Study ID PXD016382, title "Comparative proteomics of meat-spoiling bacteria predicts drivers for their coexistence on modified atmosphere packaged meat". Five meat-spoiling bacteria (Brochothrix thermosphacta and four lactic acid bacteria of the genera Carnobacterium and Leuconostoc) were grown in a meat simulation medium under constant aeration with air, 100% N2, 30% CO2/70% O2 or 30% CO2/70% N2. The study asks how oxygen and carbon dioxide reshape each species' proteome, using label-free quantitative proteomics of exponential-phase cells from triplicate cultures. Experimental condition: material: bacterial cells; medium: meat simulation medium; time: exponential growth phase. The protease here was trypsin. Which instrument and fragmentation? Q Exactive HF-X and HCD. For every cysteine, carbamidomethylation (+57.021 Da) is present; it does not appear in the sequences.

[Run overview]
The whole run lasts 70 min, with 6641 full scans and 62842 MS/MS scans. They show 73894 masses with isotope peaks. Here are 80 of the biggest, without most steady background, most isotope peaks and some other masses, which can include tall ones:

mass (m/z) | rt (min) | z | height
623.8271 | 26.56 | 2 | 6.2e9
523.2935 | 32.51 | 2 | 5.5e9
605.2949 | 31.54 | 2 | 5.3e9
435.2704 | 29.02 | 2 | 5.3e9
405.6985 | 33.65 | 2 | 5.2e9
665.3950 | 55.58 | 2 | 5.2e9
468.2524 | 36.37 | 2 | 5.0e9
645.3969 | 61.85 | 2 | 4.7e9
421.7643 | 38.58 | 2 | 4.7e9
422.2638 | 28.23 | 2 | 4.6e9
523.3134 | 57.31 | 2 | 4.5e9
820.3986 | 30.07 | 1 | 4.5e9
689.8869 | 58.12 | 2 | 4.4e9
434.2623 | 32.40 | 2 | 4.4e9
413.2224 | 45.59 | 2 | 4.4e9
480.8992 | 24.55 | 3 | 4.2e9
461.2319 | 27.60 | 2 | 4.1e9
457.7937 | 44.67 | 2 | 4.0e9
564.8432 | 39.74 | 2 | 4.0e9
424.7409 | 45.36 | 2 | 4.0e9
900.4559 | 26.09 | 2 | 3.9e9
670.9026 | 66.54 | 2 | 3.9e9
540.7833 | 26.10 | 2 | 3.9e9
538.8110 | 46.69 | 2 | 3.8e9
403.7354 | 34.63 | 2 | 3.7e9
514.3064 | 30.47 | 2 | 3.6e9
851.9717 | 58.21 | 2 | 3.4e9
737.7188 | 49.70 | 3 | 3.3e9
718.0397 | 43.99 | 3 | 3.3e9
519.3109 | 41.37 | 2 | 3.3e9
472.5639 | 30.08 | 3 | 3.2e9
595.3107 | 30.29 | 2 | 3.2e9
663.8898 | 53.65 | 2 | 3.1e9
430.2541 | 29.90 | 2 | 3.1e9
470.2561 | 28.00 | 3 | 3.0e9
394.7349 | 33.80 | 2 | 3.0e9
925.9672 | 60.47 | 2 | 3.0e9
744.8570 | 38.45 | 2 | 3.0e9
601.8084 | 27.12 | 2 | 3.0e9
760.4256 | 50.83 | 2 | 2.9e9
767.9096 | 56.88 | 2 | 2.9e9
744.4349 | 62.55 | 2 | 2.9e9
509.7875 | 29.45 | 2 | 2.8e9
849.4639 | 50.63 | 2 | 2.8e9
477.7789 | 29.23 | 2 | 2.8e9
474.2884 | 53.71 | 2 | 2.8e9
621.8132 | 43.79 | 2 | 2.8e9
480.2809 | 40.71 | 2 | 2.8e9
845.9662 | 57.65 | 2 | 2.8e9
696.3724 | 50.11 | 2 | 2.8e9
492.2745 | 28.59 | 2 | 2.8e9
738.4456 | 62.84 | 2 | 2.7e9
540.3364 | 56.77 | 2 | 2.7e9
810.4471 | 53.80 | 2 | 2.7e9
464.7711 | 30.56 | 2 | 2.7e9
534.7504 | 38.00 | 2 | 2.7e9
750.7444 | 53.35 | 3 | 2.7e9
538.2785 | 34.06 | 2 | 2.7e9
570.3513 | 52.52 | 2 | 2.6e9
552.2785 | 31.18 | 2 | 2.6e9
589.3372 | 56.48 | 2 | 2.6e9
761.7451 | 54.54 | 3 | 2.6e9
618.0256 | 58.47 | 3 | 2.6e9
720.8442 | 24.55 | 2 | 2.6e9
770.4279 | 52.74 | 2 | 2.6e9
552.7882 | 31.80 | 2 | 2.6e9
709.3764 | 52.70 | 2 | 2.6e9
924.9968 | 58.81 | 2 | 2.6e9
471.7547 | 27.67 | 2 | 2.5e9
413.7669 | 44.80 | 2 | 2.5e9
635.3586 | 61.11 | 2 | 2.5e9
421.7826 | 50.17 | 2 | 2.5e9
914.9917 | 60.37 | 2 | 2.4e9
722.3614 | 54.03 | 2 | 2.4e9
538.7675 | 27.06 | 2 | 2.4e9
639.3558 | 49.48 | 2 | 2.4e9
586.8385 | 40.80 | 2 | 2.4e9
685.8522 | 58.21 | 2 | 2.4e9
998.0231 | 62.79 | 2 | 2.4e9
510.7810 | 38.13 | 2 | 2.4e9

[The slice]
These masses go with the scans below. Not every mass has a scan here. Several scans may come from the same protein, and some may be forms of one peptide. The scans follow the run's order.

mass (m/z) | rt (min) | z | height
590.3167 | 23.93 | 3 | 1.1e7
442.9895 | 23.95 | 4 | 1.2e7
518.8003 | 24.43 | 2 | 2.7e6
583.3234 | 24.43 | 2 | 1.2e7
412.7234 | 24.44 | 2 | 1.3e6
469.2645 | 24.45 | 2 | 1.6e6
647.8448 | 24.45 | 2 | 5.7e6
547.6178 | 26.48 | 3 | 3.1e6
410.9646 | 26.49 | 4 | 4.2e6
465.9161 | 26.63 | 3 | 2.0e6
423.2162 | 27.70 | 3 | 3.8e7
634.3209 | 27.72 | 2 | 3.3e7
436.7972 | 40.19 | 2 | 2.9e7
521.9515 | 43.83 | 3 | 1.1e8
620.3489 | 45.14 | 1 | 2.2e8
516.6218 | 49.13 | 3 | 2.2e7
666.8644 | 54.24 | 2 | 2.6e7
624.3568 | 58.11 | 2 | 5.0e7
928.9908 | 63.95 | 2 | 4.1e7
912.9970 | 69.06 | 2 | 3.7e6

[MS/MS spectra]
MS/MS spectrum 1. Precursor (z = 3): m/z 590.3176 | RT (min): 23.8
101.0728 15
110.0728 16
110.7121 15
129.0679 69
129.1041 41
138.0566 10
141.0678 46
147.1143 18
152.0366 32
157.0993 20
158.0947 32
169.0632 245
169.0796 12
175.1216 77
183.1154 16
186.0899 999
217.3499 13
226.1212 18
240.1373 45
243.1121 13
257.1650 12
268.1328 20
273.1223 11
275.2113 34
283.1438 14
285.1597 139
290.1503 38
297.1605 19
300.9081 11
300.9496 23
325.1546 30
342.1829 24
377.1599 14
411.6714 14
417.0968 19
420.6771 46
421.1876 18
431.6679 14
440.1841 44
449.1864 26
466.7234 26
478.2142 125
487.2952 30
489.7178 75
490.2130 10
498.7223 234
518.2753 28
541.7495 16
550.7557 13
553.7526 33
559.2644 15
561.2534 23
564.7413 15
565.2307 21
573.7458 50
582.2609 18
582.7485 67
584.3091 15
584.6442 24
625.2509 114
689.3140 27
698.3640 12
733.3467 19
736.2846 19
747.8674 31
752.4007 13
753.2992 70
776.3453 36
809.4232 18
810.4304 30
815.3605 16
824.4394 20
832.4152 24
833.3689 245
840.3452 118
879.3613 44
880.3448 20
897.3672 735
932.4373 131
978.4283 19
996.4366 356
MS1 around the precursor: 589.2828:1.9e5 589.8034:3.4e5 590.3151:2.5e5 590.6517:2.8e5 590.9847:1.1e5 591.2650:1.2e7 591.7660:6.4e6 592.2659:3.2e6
Assignments:
| m/z | ion |
|---|---|
| 141.0678 | b2-H2O |
| 129.1041 | y1-H2O |
| 275.2113 | y2 |
| 747.8674 | b14^2 |
| 487.2952 | y4 |
| 584.6442 | prec-NH3^3 |
| 832.4152 | b8 |
| 824.4394 | y7 |
| 733.3467 | b7 |
| 147.1143 | y1 |
| 110.0728 | imm H |
| 584.3091 | prec-H2O^3 |
| 698.3640 | y12^2 |
Candidate peptides:
#1 TGSKTEEVIAEHPDKK (probable, 90%)
Source protein: 6-phosphogluconate dehydrogenase, decarboxylating (gndA, A0AAW9K7Q2)

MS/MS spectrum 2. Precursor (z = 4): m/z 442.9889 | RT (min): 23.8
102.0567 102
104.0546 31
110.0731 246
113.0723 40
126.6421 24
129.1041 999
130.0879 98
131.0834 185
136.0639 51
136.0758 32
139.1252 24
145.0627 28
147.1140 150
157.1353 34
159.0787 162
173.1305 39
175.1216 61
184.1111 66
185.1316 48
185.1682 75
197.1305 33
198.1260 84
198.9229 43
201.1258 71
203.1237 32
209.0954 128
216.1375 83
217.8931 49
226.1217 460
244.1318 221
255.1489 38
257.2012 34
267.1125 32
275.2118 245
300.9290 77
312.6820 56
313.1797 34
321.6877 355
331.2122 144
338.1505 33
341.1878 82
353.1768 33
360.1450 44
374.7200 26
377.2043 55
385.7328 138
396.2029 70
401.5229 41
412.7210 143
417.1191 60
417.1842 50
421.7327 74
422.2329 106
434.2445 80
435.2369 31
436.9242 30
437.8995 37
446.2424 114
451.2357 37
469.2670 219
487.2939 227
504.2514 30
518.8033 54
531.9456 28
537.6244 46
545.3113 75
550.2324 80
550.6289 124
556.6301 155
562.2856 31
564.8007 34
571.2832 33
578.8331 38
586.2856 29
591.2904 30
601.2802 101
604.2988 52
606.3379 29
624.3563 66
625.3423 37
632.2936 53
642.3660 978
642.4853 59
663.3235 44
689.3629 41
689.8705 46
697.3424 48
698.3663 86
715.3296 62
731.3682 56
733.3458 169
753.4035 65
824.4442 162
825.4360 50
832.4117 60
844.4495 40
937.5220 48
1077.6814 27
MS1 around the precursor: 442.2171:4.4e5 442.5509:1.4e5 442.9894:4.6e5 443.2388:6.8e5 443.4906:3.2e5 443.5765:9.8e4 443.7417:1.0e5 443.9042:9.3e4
The same neutral mass as scan 1, at another charge and at about the same time. Recurring here: scan 1's b7, b8, y1, y2, y4, y7 and y12^2.
Assignments:
| m/z | ion |
|---|---|
| 129.1041 | y1-H2O |
| 110.0731 | imm H |
| 275.2118 | y2 |
| 487.2939 | y4 |
| 469.2670 | y8^2 |
| 131.0834 | a2 |
| 733.3458 | b7 |
| 159.0787 | b2 |
| 824.4442 | y7 |
| 556.6301 | y15^3 |
| 147.1140 | y1 |
| 412.7210 | y7^2 |
| 102.0567 | imm E |
| 130.0879 | y1-NH3 |
| 698.3663 | y12^2 |
| 341.1878 | internal-PDK |
| 624.3563 | y5 |
| 753.4035 | y6 |
| 715.3296 | b7-H2O |
| 832.4117 | b8 |
| 312.6820 | y5^2 |
| 377.2043 | y6^2 |
| 518.8033 | y9^2 |
| 604.2988 | b6 |
| 825.4360 | y15-H2O^2 |
| 937.5220 | y8 |
| 689.8705 | y12-H2O^2+i |
| 537.6244 | y14^3 |
| 360.1450 | internal-TEE |
| 689.3629 | y12-H2O^2 |
| 451.2357 | internal-IAEH |
| 313.1797 | y8^3 |
| 257.2012 | y2-H2O |
| 338.1505 | internal-AEH |
| 586.2856 | b6-H2O |
| 606.3379 | y5-H2O |
Candidate peptides:
#1 TGSKTEEVIAEHPDKK (secure, 99%)
Source protein: 6-phosphogluconate dehydrogenase, decarboxylating (gndA, A0AAW9K7Q2)

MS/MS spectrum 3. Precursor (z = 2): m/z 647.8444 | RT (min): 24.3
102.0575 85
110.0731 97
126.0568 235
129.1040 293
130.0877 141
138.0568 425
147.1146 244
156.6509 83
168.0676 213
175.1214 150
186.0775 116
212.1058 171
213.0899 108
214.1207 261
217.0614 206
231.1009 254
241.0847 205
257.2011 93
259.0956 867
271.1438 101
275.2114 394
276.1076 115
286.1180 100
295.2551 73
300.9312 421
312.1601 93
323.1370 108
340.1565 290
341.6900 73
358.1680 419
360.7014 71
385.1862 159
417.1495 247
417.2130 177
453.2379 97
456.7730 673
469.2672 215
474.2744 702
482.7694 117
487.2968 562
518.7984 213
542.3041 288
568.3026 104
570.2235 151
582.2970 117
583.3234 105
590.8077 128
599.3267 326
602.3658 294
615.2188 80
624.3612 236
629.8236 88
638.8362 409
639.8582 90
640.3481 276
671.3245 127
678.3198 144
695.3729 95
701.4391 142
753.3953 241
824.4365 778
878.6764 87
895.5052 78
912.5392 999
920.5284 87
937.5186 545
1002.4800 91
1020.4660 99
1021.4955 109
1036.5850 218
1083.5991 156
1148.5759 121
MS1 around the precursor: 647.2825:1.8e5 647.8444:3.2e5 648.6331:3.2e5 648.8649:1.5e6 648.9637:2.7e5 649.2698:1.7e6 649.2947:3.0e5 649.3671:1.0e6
Against scan 2, the neutral mass is about 474.25 Da lighter. The peaks in common include scan 2's y2, y4, y5, y6, y7, y8, y8^2 and y9^2. Moved by the same mass: that scan's b7 to 259.0956 (b2 here), b8 to 358.1680 (b3 here).
Assignments:
| m/z | ion |
|---|---|
| 259.0956 | b2 |
| 824.4365 | y7 |
| 487.2968 | y4 |
| 937.5186 | y8 |
| 358.1680 | b3 |
| 638.8362 | prec-H2O^2 |
| 275.2114 | y2 |
| 129.1040 | y1-H2O |
| 340.1565 | b3-H2O |
| 231.1009 | a2 |
| 147.1146 | y1 |
| 753.3953 | y6 |
| 624.3612 | y5 |
| 1036.5850 | y9 |
| 469.2672 | y8^2 |
| 518.7984 | y9^2 |
| 241.0847 | b2-H2O |
| 130.0877 | y1-NH3 |
| 671.3245 | b6 |
| 1148.5759 | b10 |
| 213.0899 | internal-PD |
| 583.3234 | y10^2 |
| 1020.4660 | b9 |
| 110.0731 | imm H |
| 453.2379 | b4-H2O |
| 257.2011 | y2-H2O |
| 1002.4800 | b9-H2O |
| 102.0575 | a1 |
Candidate peptides:
#1 EEVIAEHPDKK (secure, 99%)
Source protein: 6-phosphogluconate dehydrogenase, decarboxylating (gndA, A0AAW9K7Q2)

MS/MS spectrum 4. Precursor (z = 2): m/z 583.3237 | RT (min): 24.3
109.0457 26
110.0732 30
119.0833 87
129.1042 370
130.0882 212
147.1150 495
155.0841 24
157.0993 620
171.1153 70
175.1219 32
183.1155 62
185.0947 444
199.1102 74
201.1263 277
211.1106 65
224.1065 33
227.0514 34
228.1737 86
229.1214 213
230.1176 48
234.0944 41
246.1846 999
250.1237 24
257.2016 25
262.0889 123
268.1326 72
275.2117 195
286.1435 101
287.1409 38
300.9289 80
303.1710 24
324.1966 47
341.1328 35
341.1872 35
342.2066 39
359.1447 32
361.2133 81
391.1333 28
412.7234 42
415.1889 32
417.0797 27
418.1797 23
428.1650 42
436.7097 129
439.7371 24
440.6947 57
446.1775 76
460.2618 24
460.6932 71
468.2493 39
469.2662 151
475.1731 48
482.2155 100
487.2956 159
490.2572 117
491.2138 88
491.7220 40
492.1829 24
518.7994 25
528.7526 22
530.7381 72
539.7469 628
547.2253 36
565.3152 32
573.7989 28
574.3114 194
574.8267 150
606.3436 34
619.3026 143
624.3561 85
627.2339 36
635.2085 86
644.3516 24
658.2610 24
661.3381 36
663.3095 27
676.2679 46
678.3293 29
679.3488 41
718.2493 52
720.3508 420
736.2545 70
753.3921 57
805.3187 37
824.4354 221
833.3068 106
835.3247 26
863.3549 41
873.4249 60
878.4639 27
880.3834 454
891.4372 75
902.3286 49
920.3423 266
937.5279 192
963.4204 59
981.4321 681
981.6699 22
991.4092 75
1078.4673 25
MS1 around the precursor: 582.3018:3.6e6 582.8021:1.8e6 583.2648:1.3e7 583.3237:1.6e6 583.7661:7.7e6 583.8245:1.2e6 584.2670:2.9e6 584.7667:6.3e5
Relative to scan 3, the neutral mass is about 129.04 Da lighter. The two peak together, so the shorter may have broken off the longer in the ion source. Shared peaks include scan 3's y2, y4, y5, y6, y7, y8, y8^2 and y9^2. Shifted by that mass: that scan's b3 to 229.1214 (b2 here), b9 to 891.4372 (b8 here).
Assignments:
| m/z | ion |
|---|---|
| 147.1150 | y1 |
| 129.1042 | y1-H2O |
| 201.1263 | a2 |
| 824.4354 | y7 |
| 229.1214 | b2 |
| 130.0882 | y1-NH3 |
| 275.2117 | y2 |
| 574.3114 | prec-H2O^2 |
| 937.5279 | y8 |
| 487.2956 | y4 |
| 469.2662 | y8^2 |
| 624.3561 | y5 |
| 891.4372 | b8 |
| 211.1106 | b2-H2O |
| 873.4249 | b8-H2O |
| 753.3921 | y6 |
| 324.1966 | b3-H2O |
| 412.7234 | y7^2 |
| 679.3488 | b6 |
| 342.2066 | b3 |
| 661.3381 | b6-H2O |
| 341.1872 | internal-PDK |
| 606.3436 | y5-H2O |
| 110.0732 | imm H |
| 518.7994 | y9^2 |
| 257.2016 | y2-H2O |
| 460.2618 | y8-H2O^2 |
Candidate peptides:
#1 EVIAEHPDKK (secure, 99%)
Source protein: 6-phosphogluconate dehydrogenase, decarboxylating (gndA, A0AAW9K7Q2)

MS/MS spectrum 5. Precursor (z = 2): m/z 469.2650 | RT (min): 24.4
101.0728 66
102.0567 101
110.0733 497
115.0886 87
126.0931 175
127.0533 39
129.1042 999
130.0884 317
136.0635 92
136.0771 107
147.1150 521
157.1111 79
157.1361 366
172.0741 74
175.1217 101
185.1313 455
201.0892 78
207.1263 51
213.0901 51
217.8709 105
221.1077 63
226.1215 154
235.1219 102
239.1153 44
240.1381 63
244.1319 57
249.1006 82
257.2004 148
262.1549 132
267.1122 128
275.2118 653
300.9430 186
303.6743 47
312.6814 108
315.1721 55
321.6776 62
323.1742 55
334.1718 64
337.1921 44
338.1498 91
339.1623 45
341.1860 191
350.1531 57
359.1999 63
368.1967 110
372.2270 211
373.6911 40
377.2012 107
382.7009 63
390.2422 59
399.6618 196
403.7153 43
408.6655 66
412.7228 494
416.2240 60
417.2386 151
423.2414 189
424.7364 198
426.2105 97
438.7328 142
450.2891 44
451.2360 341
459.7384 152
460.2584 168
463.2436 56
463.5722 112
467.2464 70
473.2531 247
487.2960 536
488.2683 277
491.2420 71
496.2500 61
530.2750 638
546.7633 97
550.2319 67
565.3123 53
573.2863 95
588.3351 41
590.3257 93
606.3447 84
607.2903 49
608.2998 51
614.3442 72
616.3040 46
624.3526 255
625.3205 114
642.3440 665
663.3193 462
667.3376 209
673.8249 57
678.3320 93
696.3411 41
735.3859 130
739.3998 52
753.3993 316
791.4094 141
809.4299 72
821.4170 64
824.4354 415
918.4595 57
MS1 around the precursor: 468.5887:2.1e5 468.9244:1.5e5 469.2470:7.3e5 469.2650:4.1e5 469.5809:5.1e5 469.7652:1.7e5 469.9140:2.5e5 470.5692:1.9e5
Relative to scan 4, the neutral mass is about 228.12 Da lighter. The two peak together, so the shorter may have broken off the longer in the ion source. The peaks in common include that scan's y1, y2, y4, y5, y6, y7 and y7^2. Shifted by that mass: scan 4's b6 to 451.2360 (b4 here), b8 to 663.3193 (b6 here).
Assignments:
| m/z | ion |
|---|---|
| 129.1042 | y1-H2O |
| 275.2118 | y2 |
| 530.2750 | b5-H2O |
| 487.2960 | y4 |
| 147.1150 | y1 |
| 110.0733 | imm H |
| 412.7228 | y7^2 |
| 663.3193 | b6 |
| 185.1313 | b2 |
| 824.4354 | y7 |
| 157.1361 | a2 |
| 451.2360 | b4 |
| 130.0884 | y1-NH3 |
| 753.3993 | y6 |
| 624.3526 | y5 |
| 372.2270 | y3-H2O |
| 341.1860 | internal-PDK |
| 423.2414 | a4 |
| 460.2584 | prec-H2O^2 |
| 226.1215 | b4^2 |
| 257.2004 | y2-H2O |
| 791.4094 | b7 |
| 735.3859 | y6-H2O |
| 267.1122 | internal-EH |
| 368.1967 | y6-H2O^2 |
| 312.6814 | y5^2 |
| 377.2012 | y6^2 |
| 235.1219 | internal-HP |
| 102.0567 | imm E |
| 338.1498 | internal-AEH |
| 606.3447 | y5-H2O |
| 249.1006 | internal-EH-H2O |
| 201.0892 | internal-AE |
| 390.2422 | y3 |
| 244.1319 | internal-DK |
| 350.1531 | internal-HPD |
| 207.1263 | internal-HP-CO |
| 213.0901 | internal-PD |
| 303.6743 | y5-H2O^2 |
| 239.1153 | internal-EH-CO |
| 403.7153 | y7-H2O^2 |
Candidate peptides:
#1 IAEHPDKK (secure, 99%)
Source protein: 6-phosphogluconate dehydrogenase, decarboxylating (gndA, A0AAW9K7Q2)

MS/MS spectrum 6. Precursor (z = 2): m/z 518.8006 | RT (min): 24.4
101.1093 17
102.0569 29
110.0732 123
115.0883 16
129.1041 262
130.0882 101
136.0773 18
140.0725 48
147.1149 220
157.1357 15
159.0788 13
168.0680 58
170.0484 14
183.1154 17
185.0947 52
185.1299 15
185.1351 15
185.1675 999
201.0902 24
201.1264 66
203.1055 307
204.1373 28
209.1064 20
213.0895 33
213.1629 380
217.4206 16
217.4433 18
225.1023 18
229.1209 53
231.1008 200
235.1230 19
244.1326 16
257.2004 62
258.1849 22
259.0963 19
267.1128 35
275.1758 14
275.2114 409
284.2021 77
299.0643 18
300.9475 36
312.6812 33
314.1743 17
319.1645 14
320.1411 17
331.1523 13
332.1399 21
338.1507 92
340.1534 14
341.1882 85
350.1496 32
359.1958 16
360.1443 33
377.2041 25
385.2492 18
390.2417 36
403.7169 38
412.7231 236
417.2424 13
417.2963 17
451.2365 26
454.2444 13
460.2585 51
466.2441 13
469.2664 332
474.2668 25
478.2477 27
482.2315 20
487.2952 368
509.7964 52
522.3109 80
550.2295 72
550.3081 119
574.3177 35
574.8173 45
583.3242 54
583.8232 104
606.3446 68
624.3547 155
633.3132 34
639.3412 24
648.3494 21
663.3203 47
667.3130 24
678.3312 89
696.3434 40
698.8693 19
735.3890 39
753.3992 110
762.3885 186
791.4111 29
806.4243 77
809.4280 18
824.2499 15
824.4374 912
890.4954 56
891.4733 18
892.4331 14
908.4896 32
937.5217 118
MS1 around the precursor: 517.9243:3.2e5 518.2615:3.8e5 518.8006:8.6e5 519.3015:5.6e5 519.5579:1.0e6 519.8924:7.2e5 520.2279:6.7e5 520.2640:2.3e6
Compared with scan 5, the neutral mass is about 99.07 Da heavier. The two peak together, so the shorter may have broken off the longer in the ion source. Recurring here: scan 5's y3, y4, y5, y5^2, y6, y6^2, y7 and y7^2. Shifted by that mass: that scan's b2 to 284.2021 (b3 here), b4 to 550.3081 (b5 here), b6 to 762.3885 (b7 here).
Assignments:
| m/z | ion |
|---|---|
| 185.1675 | a2 |
| 824.4374 | y7 |
| 275.2114 | y2 |
| 213.1629 | b2 |
| 487.2952 | y4 |
| 469.2664 | y8^2 |
| 129.1041 | y1-H2O |
| 412.7231 | y7^2 |
| 147.1149 | y1 |
| 762.3885 | b7 |
| 624.3547 | y5 |
| 110.0732 | imm H |
| 550.3081 | b5 |
| 937.5217 | y8 |
| 753.3992 | y6 |
| 130.0882 | y1-NH3 |
| 338.1507 | internal-AEH |
| 341.1882 | internal-PDK |
| 522.3109 | a5 |
| 284.2021 | b3 |
| 806.4243 | y7-H2O |
| 606.3446 | y5-H2O |
| 257.2004 | y2-H2O |
| 185.0947 | internal-PD-CO |
| 509.7964 | prec-H2O^2 |
| 460.2585 | y8-H2O^2 |
| 735.3890 | y6-H2O |
| 403.7169 | y7-H2O^2 |
| 390.2417 | y3 |
| 267.1128 | internal-EH |
| 312.6812 | y5^2 |
| 213.0895 | internal-PD |
| 350.1496 | internal-HPD |
| 102.0569 | imm E |
| 478.2477 | internal-HPDK |
| 451.2365 | internal-IAEH |
| 377.2041 | y6^2 |
| 201.0902 | internal-AE |
| 258.1849 | y2-NH3 |
| 235.1230 | internal-HP |
| 320.1411 | internal-AEH-H2O |
| 314.1743 | internal-IAE |
| 101.1093 | imm K |
| 244.1326 | internal-DK |
| 185.1299 | internal-IA |
| 157.1357 | internal-IA-CO |
Candidate peptides:
#1 VIAEHPDKK (secure, 99%)
Source protein: 6-phosphogluconate dehydrogenase, decarboxylating (gndA, A0AAW9K7Q2)

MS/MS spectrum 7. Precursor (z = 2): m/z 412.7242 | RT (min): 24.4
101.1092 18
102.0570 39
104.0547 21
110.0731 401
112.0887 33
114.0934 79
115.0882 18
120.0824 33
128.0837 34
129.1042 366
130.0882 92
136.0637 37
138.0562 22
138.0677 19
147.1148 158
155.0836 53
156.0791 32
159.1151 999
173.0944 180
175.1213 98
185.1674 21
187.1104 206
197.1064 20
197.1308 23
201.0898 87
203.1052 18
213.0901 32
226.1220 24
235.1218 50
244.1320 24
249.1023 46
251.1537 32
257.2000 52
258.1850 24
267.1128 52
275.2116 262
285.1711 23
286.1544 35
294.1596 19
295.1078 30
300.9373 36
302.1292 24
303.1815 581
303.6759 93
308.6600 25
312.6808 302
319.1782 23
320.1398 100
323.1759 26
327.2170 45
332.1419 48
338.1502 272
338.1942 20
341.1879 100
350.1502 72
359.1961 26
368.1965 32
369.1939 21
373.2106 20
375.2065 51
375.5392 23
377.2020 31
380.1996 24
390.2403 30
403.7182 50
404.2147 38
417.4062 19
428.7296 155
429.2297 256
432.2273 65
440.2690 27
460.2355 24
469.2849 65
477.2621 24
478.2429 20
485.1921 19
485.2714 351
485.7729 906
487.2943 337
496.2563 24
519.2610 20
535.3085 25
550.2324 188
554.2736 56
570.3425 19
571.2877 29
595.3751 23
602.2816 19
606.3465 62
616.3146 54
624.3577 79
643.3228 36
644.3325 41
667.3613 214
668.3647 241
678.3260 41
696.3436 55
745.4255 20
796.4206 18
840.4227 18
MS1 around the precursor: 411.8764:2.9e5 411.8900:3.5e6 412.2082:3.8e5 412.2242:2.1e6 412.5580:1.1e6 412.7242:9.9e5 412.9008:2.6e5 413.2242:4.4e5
Compared with scan 5, this peptide measures about 113.08 Da lighter. The two peak together, so the shorter may have broken off the longer in the ion source. The peaks in common include scan 5's y1, y2, y3, y4, y5, y5^2 and y6^2. Shifted by that mass: that scan's b4 to 338.1502 (b3 here), b6 to 550.2324 (b5 here), b7 to 678.3260 (b6 here).
Assignments:
| m/z | ion |
|---|---|
| 110.0731 | imm H |
| 129.1042 | y1-H2O |
| 487.2943 | y4 |
| 312.6808 | y5^2 |
| 338.1502 | b3 |
| 275.2116 | y2 |
| 550.2324 | b5 |
| 173.0944 | a2 |
| 147.1148 | y1 |
| 341.1879 | internal-PDK |
| 320.1398 | b3-H2O |
| 303.6759 | y5-H2O^2 |
| 130.0882 | y1-NH3 |
| 201.0898 | b2 |
| 624.3577 | y5 |
| 350.1502 | internal-HPD |
| 469.2849 | y4-H2O |
| 606.3465 | y5-H2O |
| 257.2000 | y2-H2O |
| 403.7182 | prec-H2O^2 |
| 678.3260 | b6 |
| 102.0570 | imm E |
| 368.1965 | y6-H2O^2 |
| 377.2020 | y6^2 |
| 390.2403 | y3 |
| 258.1850 | y2-NH3 |
| 373.2106 | y3-NH3 |
| 101.1092 | imm K |
Candidate peptides:
#1 AEHPDKK (secure, 99%)
Source protein: 6-phosphogluconate dehydrogenase, decarboxylating (gndA, A0AAW9K7Q2)

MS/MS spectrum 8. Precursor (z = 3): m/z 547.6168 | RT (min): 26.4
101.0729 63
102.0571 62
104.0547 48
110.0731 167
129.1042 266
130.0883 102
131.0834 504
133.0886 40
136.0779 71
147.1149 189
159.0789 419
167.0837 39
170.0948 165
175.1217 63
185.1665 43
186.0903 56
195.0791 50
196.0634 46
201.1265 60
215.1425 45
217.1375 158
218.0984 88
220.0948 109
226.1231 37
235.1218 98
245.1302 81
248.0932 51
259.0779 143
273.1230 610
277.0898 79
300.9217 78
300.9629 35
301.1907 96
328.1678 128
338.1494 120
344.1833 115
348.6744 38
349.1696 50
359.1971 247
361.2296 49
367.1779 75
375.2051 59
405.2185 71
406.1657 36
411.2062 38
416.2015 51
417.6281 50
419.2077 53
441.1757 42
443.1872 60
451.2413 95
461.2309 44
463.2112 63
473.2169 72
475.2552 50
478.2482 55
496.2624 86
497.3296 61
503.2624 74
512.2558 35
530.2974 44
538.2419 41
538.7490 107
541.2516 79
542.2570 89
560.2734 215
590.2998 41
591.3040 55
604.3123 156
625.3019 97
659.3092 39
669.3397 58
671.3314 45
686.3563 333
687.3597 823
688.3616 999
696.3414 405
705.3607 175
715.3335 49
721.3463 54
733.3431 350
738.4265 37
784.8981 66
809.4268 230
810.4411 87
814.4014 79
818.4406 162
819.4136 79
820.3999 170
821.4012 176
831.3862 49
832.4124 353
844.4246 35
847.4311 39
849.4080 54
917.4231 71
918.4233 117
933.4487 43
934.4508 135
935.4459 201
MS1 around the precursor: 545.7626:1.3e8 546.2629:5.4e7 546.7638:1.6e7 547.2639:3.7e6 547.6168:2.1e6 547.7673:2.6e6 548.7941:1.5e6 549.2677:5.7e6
Compared with scan 2, this peptide measures about 128.10 Da lighter. The peaks in common include that scan's b2, b7, b8 and y1. Moved by the same mass, divided by the ion's charge: scan 2's y4 to 359.1971 (y3 here), y5 to 496.2624 (y4 here), y6 to 625.3019 (y5 here), y7 to 696.3414 (y6 here), y7^2 to 348.6744 (y6^2 here).
Assignments:
| m/z | ion |
|---|---|
| 131.0834 | a2 |
| 159.0789 | b2 |
| 696.3414 | y6 |
| 832.4124 | b8 |
| 733.3431 | b7 |
| 129.1042 | y1-H2O |
| 359.1971 | y3 |
| 809.4268 | y7 |
| 147.1149 | y1 |
| 110.0731 | imm H |
| 338.1494 | internal-AEH |
| 130.0883 | y1-NH3 |
| 625.3019 | y5 |
| 496.2624 | y4 |
| 814.4014 | b8-H2O |
| 367.1779 | b7^2 |
| 405.2185 | y7^2 |
| 102.0571 | imm E |
| 478.2482 | y4-H2O |
| 475.2552 | b5 |
| 715.3335 | b7-H2O |
| 348.6744 | y6^2 |
Candidate peptides:
#1 TGSKTEEVIAEHPDK (secure, 99%)
Source protein: 6-phosphogluconate dehydrogenase, decarboxylating (gndA, A0AAW9K7Q2)

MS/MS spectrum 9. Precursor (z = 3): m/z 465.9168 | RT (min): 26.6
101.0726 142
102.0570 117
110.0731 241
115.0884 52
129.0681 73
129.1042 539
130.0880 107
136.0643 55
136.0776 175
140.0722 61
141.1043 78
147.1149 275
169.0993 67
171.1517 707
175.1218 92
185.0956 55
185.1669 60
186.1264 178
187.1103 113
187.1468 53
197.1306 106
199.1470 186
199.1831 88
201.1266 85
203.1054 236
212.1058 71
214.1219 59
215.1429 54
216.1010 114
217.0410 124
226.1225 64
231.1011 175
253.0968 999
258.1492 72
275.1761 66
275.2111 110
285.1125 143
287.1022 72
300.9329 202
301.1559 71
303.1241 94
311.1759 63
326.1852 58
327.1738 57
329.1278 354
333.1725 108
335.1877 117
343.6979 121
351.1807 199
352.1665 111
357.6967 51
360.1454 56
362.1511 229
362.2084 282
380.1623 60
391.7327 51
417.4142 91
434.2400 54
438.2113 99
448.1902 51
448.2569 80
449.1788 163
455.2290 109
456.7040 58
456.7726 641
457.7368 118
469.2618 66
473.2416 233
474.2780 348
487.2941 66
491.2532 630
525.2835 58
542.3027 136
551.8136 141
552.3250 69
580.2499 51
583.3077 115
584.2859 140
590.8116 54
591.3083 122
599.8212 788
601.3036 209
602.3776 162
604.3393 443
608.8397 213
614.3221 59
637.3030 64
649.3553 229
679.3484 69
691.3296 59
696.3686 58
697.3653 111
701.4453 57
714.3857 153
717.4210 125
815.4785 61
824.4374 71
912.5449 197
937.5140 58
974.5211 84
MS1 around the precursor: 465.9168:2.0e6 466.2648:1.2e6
Against scan 3, the neutral mass is about 101.05 Da heavier. Shared peaks include scan 3's y1, y2, y4, y7, y8 and y8^2. Shifted by that mass: scan 3's b2 to 360.1454 (b3 here).
Assignments:
| m/z | ion |
|---|---|
| 129.1042 | y1-H2O |
| 147.1149 | y1 |
| 110.0731 | imm H |
| 203.1054 | a2 |
| 231.1011 | b2 |
| 102.0570 | imm E |
| 187.1103 | y3-NH3^2 |
| 275.2111 | y2 |
| 455.2290 | b8^2 |
| 130.0880 | y1-NH3 |
| 824.4374 | y7 |
| 487.2941 | y4 |
| 469.2618 | y8^2 |
| 937.5140 | y8 |
| 360.1454 | b3 |
Candidate peptides:
#1 TEEVIAEHPDKK (probable, 90%)
Source protein: 6-phosphogluconate dehydrogenase, decarboxylating (gndA, A0AAW9K7Q2)

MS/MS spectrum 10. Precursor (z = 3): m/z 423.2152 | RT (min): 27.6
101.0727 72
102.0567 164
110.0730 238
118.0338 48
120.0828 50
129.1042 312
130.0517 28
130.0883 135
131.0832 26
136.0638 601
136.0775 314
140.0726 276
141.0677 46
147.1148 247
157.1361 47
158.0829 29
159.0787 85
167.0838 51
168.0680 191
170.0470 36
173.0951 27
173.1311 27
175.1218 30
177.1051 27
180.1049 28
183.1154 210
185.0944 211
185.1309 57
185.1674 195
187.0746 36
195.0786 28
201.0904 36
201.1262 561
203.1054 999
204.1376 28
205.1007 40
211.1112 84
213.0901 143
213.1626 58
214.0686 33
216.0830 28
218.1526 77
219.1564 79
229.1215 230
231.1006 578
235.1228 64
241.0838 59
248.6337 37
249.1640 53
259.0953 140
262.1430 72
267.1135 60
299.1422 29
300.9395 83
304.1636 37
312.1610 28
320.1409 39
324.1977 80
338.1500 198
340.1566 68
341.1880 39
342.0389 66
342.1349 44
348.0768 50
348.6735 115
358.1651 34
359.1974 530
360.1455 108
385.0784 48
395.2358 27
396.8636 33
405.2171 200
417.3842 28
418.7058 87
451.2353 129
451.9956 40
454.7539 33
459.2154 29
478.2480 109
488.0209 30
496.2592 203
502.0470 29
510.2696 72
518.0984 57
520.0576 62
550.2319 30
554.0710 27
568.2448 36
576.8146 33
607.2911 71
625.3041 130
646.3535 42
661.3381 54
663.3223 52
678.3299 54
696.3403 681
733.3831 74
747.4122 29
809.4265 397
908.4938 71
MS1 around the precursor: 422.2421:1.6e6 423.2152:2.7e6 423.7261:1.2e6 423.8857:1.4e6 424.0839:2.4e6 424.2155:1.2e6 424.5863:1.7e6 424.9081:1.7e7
Compared with scan 9, this peptide measures about 128.10 Da lighter. Shared peaks include scan 9's b2, b3 and y1. Moved by the same mass, divided by the ion's charge: scan 9's y4 to 359.1974 (y3 here), y7 to 696.3403 (y6 here), y8 to 809.4265 (y7 here), y8^2 to 405.2171 (y7^2 here).
Assignments:
| m/z | ion |
|---|---|
| 203.1054 | a2 |
| 696.3403 | y6 |
| 231.1006 | b2 |
| 201.1262 | internal-EV-CO |
| 359.1974 | y3 |
| 809.4265 | y7 |
| 129.1042 | y1-H2O |
| 147.1148 | y1 |
| 110.0730 | imm H |
| 229.1215 | internal-EV |
| 496.2592 | y4 |
| 405.2171 | y7^2 |
| 338.1500 | internal-AEH |
| 185.1674 | internal-VI-CO |
| 102.0567 | imm E |
| 213.0901 | b2-H2O |
| 259.0953 | internal-EE |
| 130.0883 | y1-NH3 |
| 625.3041 | y5 |
| 451.2353 | internal-IAEH |
| 348.6735 | y6^2 |
| 478.2480 | y4-H2O |
| 360.1455 | b3 |
| 211.1112 | internal-EV-H2O |
| 510.2696 | y9-H2O^2 |
| 262.1430 | y2 |
| 908.4938 | y8 |
| 607.2911 | y5-H2O |
| 340.1566 | y6-NH3^2 |
| 235.1228 | internal-HP |
| 267.1135 | internal-EH |
| 241.0838 | internal-EE-H2O |
| 213.1626 | internal-VI |
| 185.1309 | internal-IA |
| 678.3299 | y6-H2O |
| 157.1361 | internal-IA-CO |
| 342.1349 | b3-H2O |
| 320.1409 | internal-AEH-H2O |
| 341.1880 | y3-H2O |
| 248.6337 | y4^2 |
| 201.0904 | internal-AE |
| 358.1651 | internal-EEV |
| 454.7539 | y8^2 |
| 459.2154 | b4 |
| 180.1049 | y3^2 |
| 173.0951 | internal-AE-CO |
Candidate peptides:
#1 TEEVIAEHPDK (secure, 99%)
Source protein: 6-phosphogluconate dehydrogenase, decarboxylating (gndA, A0AAW9K7Q2)

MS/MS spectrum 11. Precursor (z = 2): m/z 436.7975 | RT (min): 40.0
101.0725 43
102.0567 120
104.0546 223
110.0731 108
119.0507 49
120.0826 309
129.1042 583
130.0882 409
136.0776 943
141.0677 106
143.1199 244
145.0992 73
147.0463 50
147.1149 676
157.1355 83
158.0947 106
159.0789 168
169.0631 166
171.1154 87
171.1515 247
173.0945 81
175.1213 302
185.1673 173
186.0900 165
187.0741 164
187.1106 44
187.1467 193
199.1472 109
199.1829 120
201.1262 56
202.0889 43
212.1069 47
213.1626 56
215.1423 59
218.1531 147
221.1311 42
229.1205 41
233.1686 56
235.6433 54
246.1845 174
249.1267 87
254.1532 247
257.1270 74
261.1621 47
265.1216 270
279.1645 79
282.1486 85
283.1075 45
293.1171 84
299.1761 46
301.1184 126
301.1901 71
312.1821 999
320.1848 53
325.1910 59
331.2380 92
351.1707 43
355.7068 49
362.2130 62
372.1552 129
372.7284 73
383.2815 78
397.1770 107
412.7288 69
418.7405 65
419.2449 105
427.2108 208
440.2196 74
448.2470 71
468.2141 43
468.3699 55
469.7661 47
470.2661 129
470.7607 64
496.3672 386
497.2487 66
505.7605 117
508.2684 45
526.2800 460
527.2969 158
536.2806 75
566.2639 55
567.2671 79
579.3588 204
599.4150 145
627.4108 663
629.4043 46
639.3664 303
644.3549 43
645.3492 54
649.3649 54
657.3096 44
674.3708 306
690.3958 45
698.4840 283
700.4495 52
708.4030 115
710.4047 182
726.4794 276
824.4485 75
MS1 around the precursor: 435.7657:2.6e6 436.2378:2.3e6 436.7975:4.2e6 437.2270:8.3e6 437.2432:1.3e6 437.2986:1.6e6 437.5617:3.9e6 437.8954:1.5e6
Assignments:
| m/z | ion |
|---|---|
| 147.1149 | y1 |
| 627.4108 | b5 |
| 129.1042 | y1-H2O |
| 130.0882 | y1-NH3 |
| 496.3672 | b4 |
| 698.4840 | a6 |
| 726.4794 | b6 |
| 104.0546 | imm M |
| 246.1845 | y2 |
| 599.4150 | a5 |
| 383.2815 | b3 |
| 468.3699 | a4 |
Candidate peptides:
#1 RILIMVK (uncertain, 60%)
#2 RILLMVK (outside chance, 10%)
The I/L forms fit the peaks equally well.
Source protein: 6-phosphogluconate dehydrogenase, decarboxylating (gndA, A0AAW9K7Q2), if the peptide is right
Probably co-isolated: EGIDANALVDHR (3+), giving y1 175.1213, b2 187.0741, y2 312.1821, y3 427.2108, y4 526.2800, y5 639.3664, y6 710.4047, y7 824.4485

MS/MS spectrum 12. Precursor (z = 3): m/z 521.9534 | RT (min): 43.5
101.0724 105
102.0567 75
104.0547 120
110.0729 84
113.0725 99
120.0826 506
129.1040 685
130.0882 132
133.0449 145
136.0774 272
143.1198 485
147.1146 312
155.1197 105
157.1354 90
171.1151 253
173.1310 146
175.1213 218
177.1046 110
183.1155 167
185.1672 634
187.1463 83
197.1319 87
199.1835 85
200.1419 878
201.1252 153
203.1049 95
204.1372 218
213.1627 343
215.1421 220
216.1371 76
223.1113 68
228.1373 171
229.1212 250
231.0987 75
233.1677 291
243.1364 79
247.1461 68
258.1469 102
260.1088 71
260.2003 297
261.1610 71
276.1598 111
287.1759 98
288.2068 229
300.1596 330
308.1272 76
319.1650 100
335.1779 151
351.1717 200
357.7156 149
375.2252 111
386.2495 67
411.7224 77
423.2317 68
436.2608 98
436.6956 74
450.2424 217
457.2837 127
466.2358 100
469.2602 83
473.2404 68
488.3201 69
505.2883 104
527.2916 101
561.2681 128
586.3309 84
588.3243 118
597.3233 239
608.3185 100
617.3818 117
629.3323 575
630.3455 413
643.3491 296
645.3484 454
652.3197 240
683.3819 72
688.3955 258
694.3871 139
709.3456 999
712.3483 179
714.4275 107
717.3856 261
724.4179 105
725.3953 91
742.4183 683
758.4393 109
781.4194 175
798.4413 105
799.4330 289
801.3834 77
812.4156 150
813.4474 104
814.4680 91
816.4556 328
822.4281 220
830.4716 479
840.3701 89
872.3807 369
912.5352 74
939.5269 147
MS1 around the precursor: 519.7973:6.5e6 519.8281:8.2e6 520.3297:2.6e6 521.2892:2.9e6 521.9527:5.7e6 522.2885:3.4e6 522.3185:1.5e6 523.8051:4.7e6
Assignments:
| m/z | ion |
|---|---|
| 709.3456 | y7 |
| 129.1040 | y1-H2O |
| 742.4183 | b7 |
| 645.3484 | y7-CH4SO |
| 300.1596 | internal-EIG |
| 147.1146 | y1 |
| 643.3491 | b6 |
| 652.3197 | y6 |
| 822.4281 | y8 |
| 204.1372 | y2 |
| 450.2424 | y4 |
| 351.1717 | y3 |
| 130.0882 | y1-NH3 |
| 457.2837 | y5-CH4SO |
| 104.0547 | imm M |
| 588.3243 | y6-CH4SO |
| 714.4275 | a7 |
| 101.0724 | imm Q |
| 724.4179 | b7-H2O |
| 287.1759 | y3-CH4SO |
| 725.3953 | b7-NH3 |
| 586.3309 | b5 |
| 411.7224 | y8^2 |
| 216.1371 | b2 |
| 102.0567 | imm E |
| 912.5352 | b9 |
| 260.1088 | internal-GMA |
| 473.2404 | b4 |
Candidate peptides:
#1 SKQEIGVIGMAVM[Oxidation]GK (uncertain, 60%)
#2 SKQEIGVIGM[Oxidation]AVMGK (uncertain, 40%)
Localization is not certain.
Source protein: 6-phosphogluconate dehydrogenase, decarboxylating (gndA, A0AAW9K7Q2)

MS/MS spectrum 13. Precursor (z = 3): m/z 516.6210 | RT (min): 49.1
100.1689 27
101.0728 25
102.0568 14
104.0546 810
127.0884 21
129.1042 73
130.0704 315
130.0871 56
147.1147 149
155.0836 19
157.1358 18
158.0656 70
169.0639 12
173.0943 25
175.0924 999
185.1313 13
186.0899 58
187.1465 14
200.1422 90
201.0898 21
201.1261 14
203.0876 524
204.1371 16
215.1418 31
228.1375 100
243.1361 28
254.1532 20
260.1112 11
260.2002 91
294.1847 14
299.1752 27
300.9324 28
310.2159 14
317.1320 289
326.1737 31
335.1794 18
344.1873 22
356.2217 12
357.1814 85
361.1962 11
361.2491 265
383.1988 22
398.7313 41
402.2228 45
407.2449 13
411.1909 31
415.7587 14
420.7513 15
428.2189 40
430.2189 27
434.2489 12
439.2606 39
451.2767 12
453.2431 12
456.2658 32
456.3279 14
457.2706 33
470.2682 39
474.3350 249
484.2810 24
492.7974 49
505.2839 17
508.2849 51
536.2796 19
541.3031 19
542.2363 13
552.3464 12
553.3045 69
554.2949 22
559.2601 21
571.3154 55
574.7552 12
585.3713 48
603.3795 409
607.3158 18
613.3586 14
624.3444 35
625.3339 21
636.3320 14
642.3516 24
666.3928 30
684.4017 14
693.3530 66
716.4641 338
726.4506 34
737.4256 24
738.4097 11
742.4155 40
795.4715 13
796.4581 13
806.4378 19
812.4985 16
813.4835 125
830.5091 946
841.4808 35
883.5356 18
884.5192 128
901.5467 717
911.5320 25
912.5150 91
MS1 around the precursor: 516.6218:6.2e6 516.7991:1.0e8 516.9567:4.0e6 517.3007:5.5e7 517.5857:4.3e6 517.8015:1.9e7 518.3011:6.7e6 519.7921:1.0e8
Assignments:
| m/z | ion |
|---|---|
| 104.0546 | imm M |
| 147.1147 | y1 |
| 912.5150 | b9 |
| 129.1042 | y1-H2O |
| 693.3530 | y7 |
| 130.0871 | y1-NH3 |
| 402.2228 | y12^3 |
| 742.4155 | b7 |
| 101.0728 | imm Q |
| 625.3339 | b6-H2O |
| 806.4378 | y8 |
| 335.1794 | y3 |
| 505.2839 | y5 |
| 204.1371 | y2 |
| 102.0568 | imm E |
| 636.3320 | y6 |
| 434.2489 | y4 |
Candidate peptides:
#1 SKQEIGVIGMAVMGK (secure, 99%)
Source protein: 6-phosphogluconate dehydrogenase, decarboxylating (gndA, A0AAW9K7Q2)
Probably co-isolated: MANLEITLK (2+), giving b2 203.0876, y2 260.2002, b3 317.1320, y3 361.2491, b4 430.2189, y4 474.3350, b5 559.2601, y5 603.3795, y6 716.4641, y7 830.5091, y8 901.5467

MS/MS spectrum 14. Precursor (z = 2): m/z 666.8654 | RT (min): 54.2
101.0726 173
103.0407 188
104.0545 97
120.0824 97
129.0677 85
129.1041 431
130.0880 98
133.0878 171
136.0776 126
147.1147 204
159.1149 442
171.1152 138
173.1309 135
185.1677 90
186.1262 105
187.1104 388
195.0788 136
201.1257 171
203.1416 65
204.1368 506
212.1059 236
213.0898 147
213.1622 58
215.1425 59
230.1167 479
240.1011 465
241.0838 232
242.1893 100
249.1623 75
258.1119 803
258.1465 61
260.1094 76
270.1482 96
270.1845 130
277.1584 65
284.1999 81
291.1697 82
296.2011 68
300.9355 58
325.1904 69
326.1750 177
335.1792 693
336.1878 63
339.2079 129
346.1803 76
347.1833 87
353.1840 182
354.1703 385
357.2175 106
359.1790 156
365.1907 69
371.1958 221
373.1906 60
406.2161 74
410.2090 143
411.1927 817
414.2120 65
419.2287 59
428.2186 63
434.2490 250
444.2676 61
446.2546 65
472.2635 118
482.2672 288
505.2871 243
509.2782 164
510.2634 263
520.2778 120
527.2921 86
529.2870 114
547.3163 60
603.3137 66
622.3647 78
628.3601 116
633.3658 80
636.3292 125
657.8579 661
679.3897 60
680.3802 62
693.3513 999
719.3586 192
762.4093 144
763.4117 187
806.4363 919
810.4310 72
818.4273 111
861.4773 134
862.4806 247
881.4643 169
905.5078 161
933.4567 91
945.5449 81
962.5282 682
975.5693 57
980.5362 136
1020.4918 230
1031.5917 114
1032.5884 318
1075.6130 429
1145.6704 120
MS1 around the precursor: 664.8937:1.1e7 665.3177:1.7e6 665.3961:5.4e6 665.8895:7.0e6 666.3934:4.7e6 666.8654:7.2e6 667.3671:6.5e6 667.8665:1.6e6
Compared with scan 13, this peptide measures about 215.12 Da lighter. The peaks in common include scan 13's y1, y2, y3, y4, y5, y6, y7 and y8. Shifted by that mass: scan 13's b7 to 527.2921 (b5 here).
Assignments:
| m/z | ion |
|---|---|
| 693.3513 | y7 |
| 806.4363 | y8 |
| 411.1927 | b4-NH3 |
| 258.1119 | b2 |
| 335.1792 | y3 |
| 962.5282 | y10 |
| 657.8579 | prec-H2O^2 |
| 204.1368 | y2 |
| 230.1167 | a2 |
| 240.1011 | b2-H2O |
| 129.1041 | y1-H2O |
| 1075.6130 | y11 |
| 187.1104 | y2-NH3 |
| 354.1703 | b3-NH3 |
| 510.2634 | b5-NH3 |
| 434.2490 | y4 |
| 505.2871 | y5 |
| 241.0838 | b2-NH3 |
| 371.1958 | b3 |
| 147.1147 | y1 |
| 353.1840 | b3-H2O |
| 101.0726 | a1 |
| 881.4643 | b9-H2O |
| 509.2782 | b5-H2O |
| 905.5078 | y9 |
| 359.1790 | internal-GMAV |
| 410.2090 | b4-H2O |
| 171.1152 | internal-IG |
| 980.5362 | b10-H2O |
| 270.1845 | internal-IGV |
| 636.3292 | y6 |
| 186.1262 | y2-H2O |
| 130.0880 | y1-NH3 |
| 104.0545 | imm M |
| 185.1677 | internal-VI-CO |
| 347.1833 | y7^2 |
| 527.2921 | b5 |
| 622.3647 | b6-H2O |
| 260.1094 | internal-GMA |
| 810.4310 | b8-H2O |
| 428.2186 | b4 |
| 679.3897 | b7-H2O |
| 213.1622 | internal-VI |
Candidate peptides:
#1 QEIGVIGMAVMGK (secure, 99%)
Source protein: 6-phosphogluconate dehydrogenase, decarboxylating (gndA, A0AAW9K7Q2)
Probably co-isolated: LSISDVGDMIQR (2+), giving b2 201.1257, y6 719.3586, y7 818.4273, y8 933.4567, y9 1020.4918

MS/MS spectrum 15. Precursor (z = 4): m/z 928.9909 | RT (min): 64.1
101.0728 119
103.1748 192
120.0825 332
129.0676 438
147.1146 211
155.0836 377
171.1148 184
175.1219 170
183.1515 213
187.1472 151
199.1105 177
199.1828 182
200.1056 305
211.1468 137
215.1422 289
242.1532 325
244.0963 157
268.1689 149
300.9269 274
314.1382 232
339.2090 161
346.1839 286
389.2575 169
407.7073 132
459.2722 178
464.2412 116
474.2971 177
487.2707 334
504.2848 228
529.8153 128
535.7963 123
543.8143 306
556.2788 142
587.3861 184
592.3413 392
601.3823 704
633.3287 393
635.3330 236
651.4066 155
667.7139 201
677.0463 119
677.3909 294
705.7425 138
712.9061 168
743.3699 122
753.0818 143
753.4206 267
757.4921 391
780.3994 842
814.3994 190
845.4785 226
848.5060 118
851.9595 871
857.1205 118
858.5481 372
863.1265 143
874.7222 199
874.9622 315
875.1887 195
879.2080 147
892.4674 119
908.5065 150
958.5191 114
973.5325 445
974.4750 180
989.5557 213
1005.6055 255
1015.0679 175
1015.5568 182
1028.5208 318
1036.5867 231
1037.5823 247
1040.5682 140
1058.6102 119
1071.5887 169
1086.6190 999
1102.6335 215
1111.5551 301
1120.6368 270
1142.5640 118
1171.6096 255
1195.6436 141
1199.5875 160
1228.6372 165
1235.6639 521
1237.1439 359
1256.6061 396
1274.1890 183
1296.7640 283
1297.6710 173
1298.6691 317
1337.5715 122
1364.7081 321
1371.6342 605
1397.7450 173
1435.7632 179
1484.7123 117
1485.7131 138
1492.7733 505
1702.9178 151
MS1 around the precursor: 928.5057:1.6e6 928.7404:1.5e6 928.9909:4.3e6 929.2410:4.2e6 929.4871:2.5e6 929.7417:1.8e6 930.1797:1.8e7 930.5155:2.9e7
Assignments:
| m/z | ion |
|---|---|
| 780.3994 | y6 |
| 1371.6342 | y12 |
| 129.0676 | b2 |
| 1256.6061 | y11 |
| 633.3287 | y5 |
| 1237.1439 | y22^2 |
| 120.0825 | imm F |
| 1028.5208 | y8 |
| 200.1056 | b3 |
| 1111.5551 | y20-NH3^2 |
| 1171.6096 | y32^3 |
| 314.1382 | internal-PTD |
| 504.2848 | y4 |
| 814.3994 | b9 |
| 175.1219 | y1 |
| 389.2575 | y3 |
| 1228.6372 | y22-NH3^2 |
| 1199.5875 | y10 |
| 1485.7131 | y13+i |
| 101.0728 | a2 |
| 1142.5640 | y9 |
| 1484.7123 | y13 |
| 464.2412 | y7^2 |
Candidate peptides:
#1 AGAPTDSTIQALLPHLDKGDILIDGGNTFFEDTIR picked at isotope +1 (probable, 90%)
Source protein: 6-phosphogluconate dehydrogenase, decarboxylating (gndA, A0AAW9K7Q2)

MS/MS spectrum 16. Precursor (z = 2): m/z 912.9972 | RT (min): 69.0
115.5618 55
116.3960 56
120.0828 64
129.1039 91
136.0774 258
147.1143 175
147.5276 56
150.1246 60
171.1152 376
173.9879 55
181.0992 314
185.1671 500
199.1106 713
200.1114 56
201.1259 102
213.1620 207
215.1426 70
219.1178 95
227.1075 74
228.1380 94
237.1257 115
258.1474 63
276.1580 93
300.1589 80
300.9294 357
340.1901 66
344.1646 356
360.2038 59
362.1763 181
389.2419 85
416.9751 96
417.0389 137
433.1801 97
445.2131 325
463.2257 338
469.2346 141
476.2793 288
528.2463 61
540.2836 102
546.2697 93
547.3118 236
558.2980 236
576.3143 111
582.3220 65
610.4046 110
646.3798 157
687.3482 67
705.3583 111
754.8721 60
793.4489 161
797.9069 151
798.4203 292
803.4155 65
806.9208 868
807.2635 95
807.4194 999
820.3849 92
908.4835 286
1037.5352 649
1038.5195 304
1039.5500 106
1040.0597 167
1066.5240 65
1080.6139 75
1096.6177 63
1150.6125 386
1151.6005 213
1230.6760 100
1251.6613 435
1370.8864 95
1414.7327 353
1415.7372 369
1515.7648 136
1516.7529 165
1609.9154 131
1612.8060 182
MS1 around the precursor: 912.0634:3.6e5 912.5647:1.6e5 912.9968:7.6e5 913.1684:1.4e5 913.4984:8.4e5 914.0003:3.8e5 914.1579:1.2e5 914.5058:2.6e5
Assignments:
| m/z | ion |
|---|---|
| 807.4194 | y14^2+i |
| 806.9208 | y14^2 |
| 1037.5352 | y9 |
| 185.1671 | a2 |
| 1251.6613 | y11 |
| 1150.6125 | y10 |
| 1415.7372 | y12+i |
| 344.1646 | internal-PTY-H2O |
| 1414.7327 | y12 |
| 463.2257 | internal-PTYT |
| 476.2793 | y4 |
| 908.4835 | y8 |
| 136.0774 | imm Y |
| 547.3118 | y5 |
| 213.1620 | b2 |
| 1612.8060 | y14 |
| 362.1763 | internal-PTY |
| 147.1143 | y1 |
| 793.4489 | y7 |
| 646.3798 | y6 |
| 797.9069 | y14-H2O^2 |
| 1515.7648 | y13 |
| 276.1580 | y2 |
| 129.1039 | y1-H2O |
| 389.2419 | y3 |
| 120.0828 | imm F |
| 258.1474 | y2-H2O |
Candidate peptides:
#1 LVPTYTIEDFVASLEK (secure, 99%)
Source protein: 6-phosphogluconate dehydrogenase, decarboxylating (gndA, A0AAW9K7Q2)

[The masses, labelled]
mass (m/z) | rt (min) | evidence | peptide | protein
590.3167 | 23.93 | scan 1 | TGSKTEEVIAEHPDKK | gndA
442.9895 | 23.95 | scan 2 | TGSKTEEVIAEHPDKK | gndA
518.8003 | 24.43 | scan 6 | VIAEHPDKK | gndA
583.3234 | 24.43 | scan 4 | EVIAEHPDKK | gndA
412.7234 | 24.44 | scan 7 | AEHPDKK | gndA
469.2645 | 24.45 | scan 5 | IAEHPDKK | gndA
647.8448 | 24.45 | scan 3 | EEVIAEHPDKK | gndA
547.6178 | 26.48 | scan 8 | TGSKTEEVIAEHPDK | gndA
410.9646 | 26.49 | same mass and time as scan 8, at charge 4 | TGSKTEEVIAEHPDK | gndA
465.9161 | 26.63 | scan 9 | TEEVIAEHPDKK | gndA
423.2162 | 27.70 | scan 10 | TEEVIAEHPDK | gndA
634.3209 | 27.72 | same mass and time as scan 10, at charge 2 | TEEVIAEHPDK | gndA
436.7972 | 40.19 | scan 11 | RILIMVK (uncertain) | gndA, if the peptide is right
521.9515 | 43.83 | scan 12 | SKQEIGVIGMAVM[Oxidation]GK (site uncertain) | gndA
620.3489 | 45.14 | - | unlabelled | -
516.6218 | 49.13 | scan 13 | SKQEIGVIGMAVMGK | gndA
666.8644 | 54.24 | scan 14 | QEIGVIGMAVMGK | gndA
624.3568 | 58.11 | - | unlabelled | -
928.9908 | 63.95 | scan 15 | AGAPTDSTIQALLPHLDKGDILIDGGNTFFEDTIR picked at isotope +1 | gndA
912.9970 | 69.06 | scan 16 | LVPTYTIEDFVASLEK | gndA

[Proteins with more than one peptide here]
- Scans 1, 2, 3, 4, 5, 6, 7, 8, 9, 10, 12, 13, 14, 15 and 16: 13 peptides of 6-phosphogluconate dehydrogenase, decarboxylating (gndA, A0AAW9K7Q2). These scans cover residues 2-16, 35-66 and 76-110 of its 475 residues. Scan 11 may belong here too.